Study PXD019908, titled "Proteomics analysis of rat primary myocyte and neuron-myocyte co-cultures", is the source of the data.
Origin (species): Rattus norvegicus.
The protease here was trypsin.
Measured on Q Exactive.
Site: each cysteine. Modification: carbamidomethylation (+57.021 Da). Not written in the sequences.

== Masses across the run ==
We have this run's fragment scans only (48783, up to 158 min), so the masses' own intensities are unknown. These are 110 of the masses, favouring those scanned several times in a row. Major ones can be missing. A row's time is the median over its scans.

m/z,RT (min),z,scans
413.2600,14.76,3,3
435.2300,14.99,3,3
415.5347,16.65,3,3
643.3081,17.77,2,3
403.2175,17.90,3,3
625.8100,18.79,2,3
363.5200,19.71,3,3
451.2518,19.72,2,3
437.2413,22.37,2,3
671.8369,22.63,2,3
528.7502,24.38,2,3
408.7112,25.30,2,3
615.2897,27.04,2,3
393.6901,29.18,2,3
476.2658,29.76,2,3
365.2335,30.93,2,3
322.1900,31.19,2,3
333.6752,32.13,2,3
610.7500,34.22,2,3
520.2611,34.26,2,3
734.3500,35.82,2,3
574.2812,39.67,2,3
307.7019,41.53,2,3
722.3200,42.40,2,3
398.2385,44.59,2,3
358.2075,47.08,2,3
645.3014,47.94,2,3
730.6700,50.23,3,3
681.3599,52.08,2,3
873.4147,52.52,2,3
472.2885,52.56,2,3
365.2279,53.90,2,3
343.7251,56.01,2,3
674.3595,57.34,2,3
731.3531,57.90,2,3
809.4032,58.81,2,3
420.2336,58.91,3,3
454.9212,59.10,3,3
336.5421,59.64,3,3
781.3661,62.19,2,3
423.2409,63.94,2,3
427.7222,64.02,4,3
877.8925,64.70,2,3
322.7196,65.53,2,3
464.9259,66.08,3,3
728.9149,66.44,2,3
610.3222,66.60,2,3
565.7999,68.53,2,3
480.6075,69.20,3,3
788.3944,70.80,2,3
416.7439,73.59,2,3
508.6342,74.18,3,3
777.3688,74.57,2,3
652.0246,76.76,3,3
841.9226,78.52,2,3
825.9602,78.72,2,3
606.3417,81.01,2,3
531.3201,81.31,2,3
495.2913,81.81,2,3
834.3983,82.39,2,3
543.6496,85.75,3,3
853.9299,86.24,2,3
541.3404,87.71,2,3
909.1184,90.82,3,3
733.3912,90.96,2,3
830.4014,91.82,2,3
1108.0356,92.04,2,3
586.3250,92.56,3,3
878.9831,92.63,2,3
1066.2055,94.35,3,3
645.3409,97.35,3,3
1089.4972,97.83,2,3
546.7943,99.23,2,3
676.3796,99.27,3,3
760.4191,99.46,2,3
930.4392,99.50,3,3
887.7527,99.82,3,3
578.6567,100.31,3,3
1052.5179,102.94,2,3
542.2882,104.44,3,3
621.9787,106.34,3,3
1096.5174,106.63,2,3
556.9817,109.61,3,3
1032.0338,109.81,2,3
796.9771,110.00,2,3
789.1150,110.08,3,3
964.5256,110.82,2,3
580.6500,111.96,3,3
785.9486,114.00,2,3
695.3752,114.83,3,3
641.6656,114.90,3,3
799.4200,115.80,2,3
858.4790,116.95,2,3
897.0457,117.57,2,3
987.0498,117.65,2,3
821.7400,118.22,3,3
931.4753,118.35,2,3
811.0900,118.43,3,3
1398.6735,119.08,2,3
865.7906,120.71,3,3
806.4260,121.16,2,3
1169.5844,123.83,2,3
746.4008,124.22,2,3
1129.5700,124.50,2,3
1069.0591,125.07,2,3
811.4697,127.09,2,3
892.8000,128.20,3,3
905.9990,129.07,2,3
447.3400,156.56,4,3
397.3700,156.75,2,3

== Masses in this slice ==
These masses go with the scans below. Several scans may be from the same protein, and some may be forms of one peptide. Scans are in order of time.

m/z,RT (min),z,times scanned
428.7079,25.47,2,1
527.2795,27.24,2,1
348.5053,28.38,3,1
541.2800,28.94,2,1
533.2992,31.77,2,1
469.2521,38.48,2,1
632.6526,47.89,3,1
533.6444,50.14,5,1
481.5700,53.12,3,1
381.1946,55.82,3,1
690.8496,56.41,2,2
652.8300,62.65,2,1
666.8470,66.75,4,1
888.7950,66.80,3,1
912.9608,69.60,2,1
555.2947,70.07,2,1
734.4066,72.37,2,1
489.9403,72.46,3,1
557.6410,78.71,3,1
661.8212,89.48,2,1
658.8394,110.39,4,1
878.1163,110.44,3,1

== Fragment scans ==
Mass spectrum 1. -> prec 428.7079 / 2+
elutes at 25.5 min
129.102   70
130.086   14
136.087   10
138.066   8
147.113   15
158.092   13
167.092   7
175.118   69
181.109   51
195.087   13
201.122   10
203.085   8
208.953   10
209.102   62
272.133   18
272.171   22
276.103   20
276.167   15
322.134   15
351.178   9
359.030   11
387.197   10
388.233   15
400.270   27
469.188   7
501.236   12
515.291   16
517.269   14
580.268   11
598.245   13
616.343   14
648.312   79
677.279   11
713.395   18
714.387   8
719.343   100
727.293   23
Putative IDs:
#1 HAMEVNR (99%)
Interpreted peaks: y1-NH3 (158.092), y1 (175.118), a2 (181.109), internal AM (203.085), b2 (209.102), y2-NH3 (272.133), b3-H2O (322.134), y6-H2O^2+ (351.178), y3 (388.233), b4 (469.188), y4 (517.269), y5 (648.312), y6 (719.343)

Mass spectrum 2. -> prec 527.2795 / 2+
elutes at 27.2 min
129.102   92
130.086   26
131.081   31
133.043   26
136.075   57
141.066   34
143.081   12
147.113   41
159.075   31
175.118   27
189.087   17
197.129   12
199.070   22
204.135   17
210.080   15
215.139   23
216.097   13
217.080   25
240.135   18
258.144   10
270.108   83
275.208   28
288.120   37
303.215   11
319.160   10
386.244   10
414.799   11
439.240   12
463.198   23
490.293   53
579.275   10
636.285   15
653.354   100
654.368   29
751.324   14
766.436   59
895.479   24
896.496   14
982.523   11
Putative IDs:
#1 ASEIYSQKK (99%)
Interpreted peaks: y1-H2O (129.102), y1-NH3 (130.086), a2 (131.081), Imm-Y (136.075), b2-H2O (141.066), y1 (147.113), b2 (159.075), internal SE-CO (189.087), internal SE-H2O (199.070), internal SQ (216.097), internal SE (217.080), b3-H2O (270.108), y2 (275.208), b3 (288.120), y3-NH3 (386.244), y7-H2O^2+ (439.240), y4 (490.293), y5 (653.354), y6 (766.436), y7 (895.479), y8 (982.523)

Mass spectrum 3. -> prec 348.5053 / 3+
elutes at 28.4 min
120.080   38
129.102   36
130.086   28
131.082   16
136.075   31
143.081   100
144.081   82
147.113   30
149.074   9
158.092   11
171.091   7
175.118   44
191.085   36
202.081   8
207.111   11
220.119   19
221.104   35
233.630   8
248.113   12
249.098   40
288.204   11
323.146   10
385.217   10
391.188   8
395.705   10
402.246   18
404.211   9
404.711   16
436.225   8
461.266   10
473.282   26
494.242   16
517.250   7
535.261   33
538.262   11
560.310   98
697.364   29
Putative IDs:
#1 SMQHSANLR (99%)
Interpreted peaks: y1-NH3 (158.092), y1 (175.118), a2 (191.085), y2 (288.204), y3-NH3 (385.217), y3 (402.246), y7-H2O^2+ (404.211), y7-NH3^2+ (404.711), y4 (473.282), y5 (560.310), y6 (697.364)

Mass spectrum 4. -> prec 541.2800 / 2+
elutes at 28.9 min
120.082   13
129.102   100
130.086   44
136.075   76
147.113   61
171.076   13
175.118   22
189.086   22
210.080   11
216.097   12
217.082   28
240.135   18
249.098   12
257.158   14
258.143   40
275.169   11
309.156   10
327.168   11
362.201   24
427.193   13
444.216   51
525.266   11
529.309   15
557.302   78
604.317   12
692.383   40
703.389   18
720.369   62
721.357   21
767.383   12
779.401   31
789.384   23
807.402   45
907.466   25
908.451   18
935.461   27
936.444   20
Putative IDs:
#1 RASEIYSQK (90%)
Interpreted peaks: y1-H2O (129.102), y1-NH3 (130.086), Imm-Y (136.075), y1 (147.113), internal SE-CO (189.086), internal SQ (216.097), internal SE (217.082), y2-H2O (257.158), y2-NH3 (258.143), y2 (275.169), y3 (362.201), b4-NH3 (427.193), b4 (444.216), y4 (525.266), a5 (529.309), b5 (557.302), b6 (720.369), y6 (767.383), a7 (779.401), b7-H2O (789.384), b7 (807.402), y8-H2O (907.466), y8-NH3 (908.451), b8 (935.461)

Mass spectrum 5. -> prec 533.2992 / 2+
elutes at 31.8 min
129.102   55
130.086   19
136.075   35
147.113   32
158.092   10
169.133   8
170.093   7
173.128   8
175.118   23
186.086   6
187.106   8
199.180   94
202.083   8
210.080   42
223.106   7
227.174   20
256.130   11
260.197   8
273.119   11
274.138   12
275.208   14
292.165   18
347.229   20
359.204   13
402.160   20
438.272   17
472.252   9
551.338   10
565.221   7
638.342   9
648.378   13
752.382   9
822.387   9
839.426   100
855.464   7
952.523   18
Putative IDs:
#1 IISNAEYKK (99%)
Interpreted peaks: y1-H2O (129.102), y1-NH3 (130.086), Imm-Y (136.075), y1 (147.113), internal NA-CO (158.092), internal NA (186.086), a2 (199.180), internal SN (202.083), b2 (227.174), internal SNA (273.119), y2 (275.208), internal YK (292.165), internal SNAE (402.160), y3 (438.272), y5 (638.342), y6 (752.382), y7-NH3 (822.387), y7 (839.426), y8 (952.523)

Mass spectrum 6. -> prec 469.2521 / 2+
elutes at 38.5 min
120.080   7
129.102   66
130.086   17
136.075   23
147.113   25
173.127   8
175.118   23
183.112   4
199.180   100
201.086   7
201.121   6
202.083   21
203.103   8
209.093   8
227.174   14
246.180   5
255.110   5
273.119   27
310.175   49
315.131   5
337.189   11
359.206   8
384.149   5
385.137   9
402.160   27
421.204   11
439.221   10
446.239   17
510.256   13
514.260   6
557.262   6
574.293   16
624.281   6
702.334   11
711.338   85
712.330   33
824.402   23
Relative to scan 5, this peptide measures about 128.09 Da lighter. Recurring here: scan 5's b2 and y1. Moved by the same mass: that scan's y3 to 310.175 (y2 here), y5 to 510.256 (y4 here), y7 to 711.338 (y6 here).
Putative IDs:
#1 IISNAEYK (99%)
Interpreted peaks: y1-H2O (129.102), y1-NH3 (130.086), Imm-Y (136.075), y1 (147.113), internal IS-CO (173.127), internal IS-H2O (183.112), a2 (199.180), internal AE (201.086), internal IS (201.121), internal SN (202.083), b2 (227.174), internal SNA-H2O (255.110), internal SNA (273.119), y2 (310.175), internal NAE (315.131), internal SNAE (402.160), y3-H2O (421.204), y3 (439.221), y4 (510.256), y6 (711.338), y7 (824.402)

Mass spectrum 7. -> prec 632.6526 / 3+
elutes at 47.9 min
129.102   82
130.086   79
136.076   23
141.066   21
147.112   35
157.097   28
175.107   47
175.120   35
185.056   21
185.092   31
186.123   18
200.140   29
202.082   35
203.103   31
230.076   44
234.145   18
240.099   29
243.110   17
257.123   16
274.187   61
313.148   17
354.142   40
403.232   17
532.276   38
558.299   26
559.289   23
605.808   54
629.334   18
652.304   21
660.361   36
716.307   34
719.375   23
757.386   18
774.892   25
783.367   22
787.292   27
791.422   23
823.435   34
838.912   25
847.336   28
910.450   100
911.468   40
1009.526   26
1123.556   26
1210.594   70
Putative IDs:
#1 TTQQNISNVSYKEEVR (99%)
Interpreted peaks: Imm-Y (136.076), a2 (175.107), y1 (175.120), b2-H2O (185.092), internal SN (202.082), b2 (203.103), internal QN (243.110), internal QQ (257.123), y2 (274.187), b3-H2O (313.148), y3 (403.232), y4 (532.276), y10^2+ (605.808), y5 (660.361), y12^2+ (719.375), y13-NH3^2+ (774.892), y6 (823.435), y14-NH3^2+ (838.912), y7 (910.450), y8 (1009.526), y9 (1123.556), y10 (1210.594)

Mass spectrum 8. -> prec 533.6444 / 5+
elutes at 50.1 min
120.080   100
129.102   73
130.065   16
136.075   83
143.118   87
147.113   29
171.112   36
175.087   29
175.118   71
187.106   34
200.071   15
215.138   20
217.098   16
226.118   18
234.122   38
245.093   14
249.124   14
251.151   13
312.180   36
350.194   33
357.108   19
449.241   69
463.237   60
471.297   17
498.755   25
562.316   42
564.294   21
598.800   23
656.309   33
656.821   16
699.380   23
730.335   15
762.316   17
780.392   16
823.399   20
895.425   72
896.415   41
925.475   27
Putative IDs:
#1 NFEENKGSYHFDAEAPEHLHHR (90%)
Interpreted peaks: Imm-F (120.080), Imm-Y (136.075), y1 (175.118), a2 (234.122), b2-NH3 (245.093), internal HL (251.151), y2 (312.180), y5^2+ (350.194), y3 (449.241), y7^2+ (463.237), y8^2+ (498.755), y4 (562.316), y10^2+ (598.800), y11^2+ (656.309), y5 (699.380), y7 (925.475)

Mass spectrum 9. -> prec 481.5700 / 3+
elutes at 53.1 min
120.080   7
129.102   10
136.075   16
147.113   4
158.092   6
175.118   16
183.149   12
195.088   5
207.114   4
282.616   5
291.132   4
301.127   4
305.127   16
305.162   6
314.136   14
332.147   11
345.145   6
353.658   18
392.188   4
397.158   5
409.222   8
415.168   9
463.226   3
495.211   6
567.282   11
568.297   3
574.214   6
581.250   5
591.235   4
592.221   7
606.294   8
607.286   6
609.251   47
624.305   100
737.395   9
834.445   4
Putative IDs:
#1 GHHYNPLGSASFR (99%)
Interpreted peaks: Imm-F (120.080), Imm-Y (136.075), y1-NH3 (158.092), y1 (175.118), b2 (195.088), internal HY (301.127), b5^2+ (305.127), y2-NH3 (305.162), b3-H2O (314.136), b3 (332.147), b6-NH3^2+ (345.145), b6^2+ (353.658), y3-NH3 (392.188), y3 (409.222), internal HYN (415.168), y4-NH3 (463.226), b4 (495.211), y5 (567.282), b5-H2O (591.235), b5-NH3 (592.221), y6-H2O (606.294), y6-NH3 (607.286), b5 (609.251), y6 (624.305), y7 (737.395), y8 (834.445)

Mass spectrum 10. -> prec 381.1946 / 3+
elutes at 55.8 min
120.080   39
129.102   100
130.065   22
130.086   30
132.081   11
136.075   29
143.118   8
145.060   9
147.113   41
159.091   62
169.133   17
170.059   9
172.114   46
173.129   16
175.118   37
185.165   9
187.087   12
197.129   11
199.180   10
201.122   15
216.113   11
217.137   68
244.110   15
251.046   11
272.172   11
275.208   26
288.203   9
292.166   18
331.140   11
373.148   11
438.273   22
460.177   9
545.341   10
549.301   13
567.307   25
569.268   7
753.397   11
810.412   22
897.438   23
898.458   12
Putative IDs:
#1 MLSGWEYKK (99%)
Interpreted peaks: y1-H2O (129.102), y1-NH3 (130.086), Imm-Y (136.075), internal SG (145.060), y1 (147.113), Imm-W (159.091), internal LS-CO (173.129), internal LS (201.122), internal GW-CO (216.113), a2 (217.137), internal GW (244.110), y2 (275.208), internal YK (292.166), internal SGW (331.140), internal GWE (373.148), y3 (438.273), y4-H2O (549.301), y4 (567.307), y5 (753.397), y6 (810.412), y7 (897.438)

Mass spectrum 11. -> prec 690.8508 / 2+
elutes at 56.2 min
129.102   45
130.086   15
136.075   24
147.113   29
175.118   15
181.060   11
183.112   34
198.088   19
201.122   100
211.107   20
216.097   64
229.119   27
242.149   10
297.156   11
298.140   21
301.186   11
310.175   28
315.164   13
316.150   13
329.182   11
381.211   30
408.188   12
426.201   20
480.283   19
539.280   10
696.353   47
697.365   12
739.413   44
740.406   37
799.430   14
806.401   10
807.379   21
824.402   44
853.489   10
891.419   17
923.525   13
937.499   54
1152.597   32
Putative IDs:
#1 EVSQLQSEVAYK (99%)
Interpreted peaks: y1-H2O (129.102), y1-NH3 (130.086), Imm-Y (136.075), y1 (147.113), internal SQ-H2O (198.088), a2 (201.122), b2-H2O (211.107), internal SQ (216.097), b2 (229.119), internal QL (242.149), internal VSQ-H2O (297.156), b3-H2O (298.140), y2 (310.175), internal VSQ (315.164), b3 (316.150), internal SQL (329.182), y3 (381.211), b4-H2O (426.201), y4 (480.283), b5-H2O (539.280), y6 (696.353), y7-H2O (806.401), y7-NH3 (807.379), y7 (824.402), y8 (937.499), y10 (1152.597)

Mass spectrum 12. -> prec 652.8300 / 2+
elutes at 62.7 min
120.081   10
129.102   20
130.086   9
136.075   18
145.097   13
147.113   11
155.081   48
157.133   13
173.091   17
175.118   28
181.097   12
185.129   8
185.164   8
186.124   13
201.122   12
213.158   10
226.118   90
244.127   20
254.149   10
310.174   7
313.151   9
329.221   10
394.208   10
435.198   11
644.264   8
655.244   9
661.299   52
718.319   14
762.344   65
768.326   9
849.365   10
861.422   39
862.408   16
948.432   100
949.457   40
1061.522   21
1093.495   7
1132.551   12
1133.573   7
Putative IDs:
#1 ATALSVTPEMER (99%)
Interpreted peaks: a2 (145.097), b2-H2O (155.081), internal AL-CO (157.133), b2 (173.091), y1 (175.118), internal AL (185.129), internal LS (201.122), b3-H2O (226.118), b3 (244.127), y3 (435.198), y5-NH3 (644.264), y5 (661.299), y6 (762.344), y7 (861.422), y8 (948.432), y9 (1061.522), y10 (1132.551)

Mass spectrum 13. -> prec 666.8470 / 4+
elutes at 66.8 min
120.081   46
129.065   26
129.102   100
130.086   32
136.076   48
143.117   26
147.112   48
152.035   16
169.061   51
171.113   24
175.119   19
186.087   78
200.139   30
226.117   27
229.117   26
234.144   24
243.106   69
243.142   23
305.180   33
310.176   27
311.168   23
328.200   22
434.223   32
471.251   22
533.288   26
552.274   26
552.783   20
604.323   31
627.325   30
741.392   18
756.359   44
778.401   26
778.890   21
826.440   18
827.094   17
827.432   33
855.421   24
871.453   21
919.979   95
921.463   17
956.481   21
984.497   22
Putative IDs:
#1 GQGIVNKEPSVIGRPDFEHAVEASK (99%)
Interpreted peaks: Imm-F (120.081), y1-H2O (129.102), y1-NH3 (130.086), internal GI-CO (143.117), y1 (147.112), b2-NH3 (169.061), internal GI (171.113), b2 (186.087), internal VE (229.117), y2 (234.144), b3 (243.106), internal NK (243.142), y3 (305.180), y4 (434.223), internal VNKE (471.251), y5 (533.288), b6-NH3 (552.274), y6 (604.323), y7 (741.392), y14^2+ (778.401), b8 (826.440), y23^3+ (827.094), y23^3+ isotope (827.432), y16^2+ (871.453), y17^2+ (919.979), y18^2+ (984.497)

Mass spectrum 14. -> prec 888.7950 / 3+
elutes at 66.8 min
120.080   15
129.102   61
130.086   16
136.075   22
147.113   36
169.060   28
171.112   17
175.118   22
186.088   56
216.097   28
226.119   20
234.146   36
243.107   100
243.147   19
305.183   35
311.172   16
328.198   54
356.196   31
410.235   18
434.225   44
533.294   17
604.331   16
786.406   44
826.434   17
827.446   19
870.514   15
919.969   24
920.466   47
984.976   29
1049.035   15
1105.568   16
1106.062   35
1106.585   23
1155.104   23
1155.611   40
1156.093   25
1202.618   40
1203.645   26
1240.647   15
The same neutral mass as scan 13, at another charge and at about the same time. Recurring here: scan 13's b8, y1, y2, y3, y4, y5, y6 and y17^2+.
Putative IDs:
#1 GQGIVNKEPSVIGRPDFEHAVEASK (90%)
Interpreted peaks: Imm-F (120.080), y1-H2O (129.102), y1-NH3 (130.086), y1 (147.113), b2-NH3 (169.060), internal GI (171.112), b2 (186.088), y2 (234.146), b3 (243.107), internal NK (243.147), y3 (305.183), a4 (328.198), b4 (356.196), y4 (434.225), y5 (533.294), y6 (604.331), b8 (826.434), y17^2+ (919.969), y17^2+ isotope (920.466), y20^2+ (1105.568), y20^2+ isotope (1106.062), y21^2+ (1155.104), y21^2+ isotope (1155.611), y22-H2O^2+ (1202.618)

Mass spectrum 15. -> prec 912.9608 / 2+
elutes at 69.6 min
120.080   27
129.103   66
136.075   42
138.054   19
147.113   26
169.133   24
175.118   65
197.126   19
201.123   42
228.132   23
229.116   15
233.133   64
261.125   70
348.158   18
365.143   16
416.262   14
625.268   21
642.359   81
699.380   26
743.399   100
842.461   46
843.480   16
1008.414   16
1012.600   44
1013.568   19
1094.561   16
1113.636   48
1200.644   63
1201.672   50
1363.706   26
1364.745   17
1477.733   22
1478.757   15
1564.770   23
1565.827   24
Putative IDs:
#1 M[Oxidation]LSNYSTVAVTPEIQR (99%)
Interpreted peaks: Imm-Y (136.075), y1 (175.118), b2-CH4SO (197.126), internal LS (201.123), a2 (233.133), b2 (261.125), b3 (348.158), internal SNY (365.143), y3 (416.262), b5 (625.268), y5 (642.359), y6 (743.399), y7 (842.461), y10 (1113.636), y11 (1200.644), y12 (1363.706), y14 (1564.770)

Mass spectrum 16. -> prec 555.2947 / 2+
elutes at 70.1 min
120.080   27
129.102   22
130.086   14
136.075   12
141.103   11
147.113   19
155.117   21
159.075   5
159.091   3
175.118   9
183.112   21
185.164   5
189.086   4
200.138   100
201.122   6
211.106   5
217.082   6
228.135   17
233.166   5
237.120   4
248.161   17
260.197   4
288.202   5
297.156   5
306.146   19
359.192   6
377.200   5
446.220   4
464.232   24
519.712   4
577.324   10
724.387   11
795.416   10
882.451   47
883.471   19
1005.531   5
Putative IDs:
#1 NISAFISETK (99%)
Interpreted peaks: Imm-F (120.080), y1-H2O (129.102), y1-NH3 (130.086), y1 (147.113), internal SA (159.075), internal IS-H2O (183.112), internal SE-CO (189.086), a2 (200.138), internal IS (201.122), b2-NH3 (211.106), internal SE (217.082), b2 (228.135), y2 (248.161), b3-H2O (297.156), internal SAF (306.146), y3-H2O (359.192), y3 (377.200), y4-H2O (446.220), y4 (464.232), y5 (577.324), y6 (724.387), y7 (795.416), y8 (882.451)

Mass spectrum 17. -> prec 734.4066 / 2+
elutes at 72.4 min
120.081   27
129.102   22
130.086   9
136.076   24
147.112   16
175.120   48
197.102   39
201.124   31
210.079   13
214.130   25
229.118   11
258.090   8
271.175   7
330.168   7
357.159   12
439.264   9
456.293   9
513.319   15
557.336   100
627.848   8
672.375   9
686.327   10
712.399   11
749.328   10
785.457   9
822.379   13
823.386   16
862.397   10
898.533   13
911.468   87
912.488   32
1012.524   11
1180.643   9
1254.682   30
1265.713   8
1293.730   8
Putative IDs:
#1 GRPCVILDTPALR (99%)
Interpreted peaks: y1 (175.120), b2-NH3 (197.102), internal LD-CO (201.124), b2 (214.130), internal LD (229.118), internal PC (258.090), y2-NH3 (271.175), internal LDT (330.168), internal PCV (357.159), y4-NH3 (439.264), y4 (456.293), y5 (557.336), y11^2+ (627.848), y6 (672.375), y7 (785.457), y8 (898.533), b8 (911.468), b9 (1012.524), y11 (1254.682)

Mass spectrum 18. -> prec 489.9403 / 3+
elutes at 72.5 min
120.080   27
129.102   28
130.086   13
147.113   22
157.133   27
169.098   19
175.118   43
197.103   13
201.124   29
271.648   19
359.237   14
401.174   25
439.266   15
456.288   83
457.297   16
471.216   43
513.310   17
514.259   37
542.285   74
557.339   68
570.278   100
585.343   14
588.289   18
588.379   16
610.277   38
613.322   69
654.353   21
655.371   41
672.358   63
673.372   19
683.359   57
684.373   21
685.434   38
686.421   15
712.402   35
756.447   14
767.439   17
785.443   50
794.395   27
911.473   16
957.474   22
The same neutral mass as scan 17, in a different charge state and at about the same time. Shared peaks include that scan's b8, y1, y4, y5 and y7.
Putative IDs:
#1 GRPCVILDTPALR (99%)
Interpreted peaks: internal PA (169.098), y1 (175.118), b2-NH3 (197.103), y3 (359.237), y4-NH3 (439.266), y4 (456.288), b4 (471.216), a5 (542.285), y5 (557.339), b5 (570.278), y6-H2O (654.353), a6 (655.371), y6 (672.358), b6 (683.359), y7-H2O (767.439), y7 (785.443), b8 (911.473)

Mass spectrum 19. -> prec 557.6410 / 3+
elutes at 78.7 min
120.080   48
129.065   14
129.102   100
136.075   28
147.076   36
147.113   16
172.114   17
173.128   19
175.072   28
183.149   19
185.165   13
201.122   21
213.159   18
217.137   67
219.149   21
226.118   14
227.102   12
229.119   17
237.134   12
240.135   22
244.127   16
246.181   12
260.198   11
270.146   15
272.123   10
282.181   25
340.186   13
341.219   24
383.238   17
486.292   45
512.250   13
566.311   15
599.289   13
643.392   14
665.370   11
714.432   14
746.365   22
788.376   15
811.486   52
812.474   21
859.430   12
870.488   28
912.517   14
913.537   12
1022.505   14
Putative IDs:
#1 SSLDLDKTPAFLHVK (99%)
Interpreted peaks: Imm-F (120.080), y1-H2O (129.102), a2 (147.076), y1 (147.113), b2 (175.072), y2 (246.181), b3-H2O (270.146), y3 (383.238), internal PAFLH (566.311), y5 (643.392), y6 (714.432), y7 (811.486), y8 (912.517)

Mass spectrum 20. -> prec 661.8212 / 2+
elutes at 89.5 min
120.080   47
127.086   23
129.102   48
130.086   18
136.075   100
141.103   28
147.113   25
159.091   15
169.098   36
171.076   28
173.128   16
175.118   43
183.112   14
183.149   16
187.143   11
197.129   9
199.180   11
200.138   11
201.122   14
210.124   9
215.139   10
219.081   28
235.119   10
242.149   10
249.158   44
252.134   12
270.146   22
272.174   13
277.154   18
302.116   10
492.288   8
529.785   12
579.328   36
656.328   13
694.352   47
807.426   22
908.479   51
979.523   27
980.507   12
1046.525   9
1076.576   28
Putative IDs:
#1 DMPATIDSVFAR (99%)
Interpreted peaks: Imm-F (120.080), y1 (175.118), a2 (219.081), internal PAT-H2O (252.134), internal PAT (270.146), y4 (492.288), y10-H2O^2+ (529.785), y5 (579.328), y6 (694.352), y7 (807.426), y8 (908.479), y9 (979.523), y10 (1076.576)

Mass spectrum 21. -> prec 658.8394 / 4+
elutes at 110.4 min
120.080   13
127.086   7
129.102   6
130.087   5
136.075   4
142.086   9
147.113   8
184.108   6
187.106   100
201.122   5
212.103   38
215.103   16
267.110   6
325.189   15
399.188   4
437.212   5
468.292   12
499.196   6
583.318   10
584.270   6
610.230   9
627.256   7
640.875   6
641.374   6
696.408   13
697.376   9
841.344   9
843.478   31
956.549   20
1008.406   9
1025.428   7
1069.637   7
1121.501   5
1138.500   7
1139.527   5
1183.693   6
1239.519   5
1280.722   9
Putative IDs:
#1 DVQTMHEPVSDLPNLLFLDHALK (99%)
Interpreted peaks: Imm-F (120.080), y1-H2O (129.102), y1-NH3 (130.087), y1 (147.113), internal PN-CO (184.108), a2 (187.106), internal PN (212.103), b2 (215.103), internal HE (267.110), internal PVSD (399.188), internal LDHA (437.212), y4 (468.292), internal TMHE (499.196), y5 (583.318), y11^2+ (640.875), y11^2+ isotope (641.374), y6 (696.408), b7 (841.344), y7 (843.478), y8 (956.549), y9 (1069.637), y10 (1183.693), b11 (1239.519), y11 (1280.722)

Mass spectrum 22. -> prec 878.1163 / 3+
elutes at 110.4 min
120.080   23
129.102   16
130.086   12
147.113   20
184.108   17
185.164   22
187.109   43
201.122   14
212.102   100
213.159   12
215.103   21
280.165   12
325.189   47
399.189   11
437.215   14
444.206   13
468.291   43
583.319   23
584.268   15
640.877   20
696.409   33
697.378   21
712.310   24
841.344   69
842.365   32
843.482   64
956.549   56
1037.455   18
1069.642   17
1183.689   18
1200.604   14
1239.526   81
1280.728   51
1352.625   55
The same neutral mass as scan 21, in a different charge state and at about the same time. Shared peaks include that scan's y5, y6, y7, y8, y9, y10, y11 and y11^2+.
Putative IDs:
#1 DVQTMHEPVSDLPNLLFLDHALK (99%)
Interpreted peaks: Imm-F (120.080), y1-H2O (129.102), y1-NH3 (130.086), y1 (147.113), internal PN-CO (184.108), a2 (187.109), internal PN (212.102), b2 (215.103), internal LPN (325.189), internal PVSD (399.189), internal LDHA (437.215), b4 (444.206), y4 (468.291), y5 (583.319), y11^2+ (640.877), y6 (696.409), b6 (712.310), b7 (841.344), y7 (843.482), y8 (956.549), b9 (1037.455), y9 (1069.642), y10 (1183.689), y21-H2O^2+ (1200.604), b11 (1239.526), y11 (1280.728), b12 (1352.625)

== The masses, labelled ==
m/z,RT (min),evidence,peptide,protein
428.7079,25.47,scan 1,HAMEVNR,Nebl
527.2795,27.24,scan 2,ASEIYSQKK,Nebl
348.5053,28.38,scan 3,SMQHSANLR,Nebl
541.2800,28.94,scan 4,RASEIYSQK,Nebl
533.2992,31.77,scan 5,IISNAEYKK,Nebl
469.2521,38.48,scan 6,IISNAEYK,Nebl
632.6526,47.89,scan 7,TTQQNISNVSYKEEVR,Nebl
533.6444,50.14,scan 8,NFEENKGSYHFDAEAPEHLHHR,Nebl
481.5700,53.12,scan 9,GHHYNPLGSASFR,Nebl
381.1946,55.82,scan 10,MLSGWEYKK,Nebl
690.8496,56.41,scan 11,EVSQLQSEVAYK,Nebl
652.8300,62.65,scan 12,ATALSVTPEMER,Nebl
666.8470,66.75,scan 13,GQGIVNKEPSVIGRPDFEHAVEASK,Nebl
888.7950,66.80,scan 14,GQGIVNKEPSVIGRPDFEHAVEASK,Nebl
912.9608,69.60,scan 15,M[Oxidation]LSNYSTVAVTPEIQR,Nebl
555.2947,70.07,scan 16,NISAFISETK,Nebl
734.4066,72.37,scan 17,GRPCVILDTPALR,Nebl
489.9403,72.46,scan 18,GRPCVILDTPALR,Nebl
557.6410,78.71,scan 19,SSLDLDKTPAFLHVK,Nebl
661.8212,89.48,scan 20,DMPATIDSVFAR,Nebl
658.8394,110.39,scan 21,DVQTMHEPVSDLPNLLFLDHALK,Nebl
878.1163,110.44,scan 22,DVQTMHEPVSDLPNLLFLDHALK,Nebl

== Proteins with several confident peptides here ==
- Scans 1, 2, 3, 4, 5, 6, 7, 8, 9, 10, 11, 12, 13, 14, 15, 16, 17, 18, 19, 20, 21 and 22: 19 peptides of Nebulette (Nebl, A0A8I6B580). These scans cover residues 79-88, 104-127, 150-156, 191-224, 243-255, 272-294, 298-328, 387-401, 550-559, 567-582, 585-600, 664-675, 697-709 and 806-814 of its 871 residues.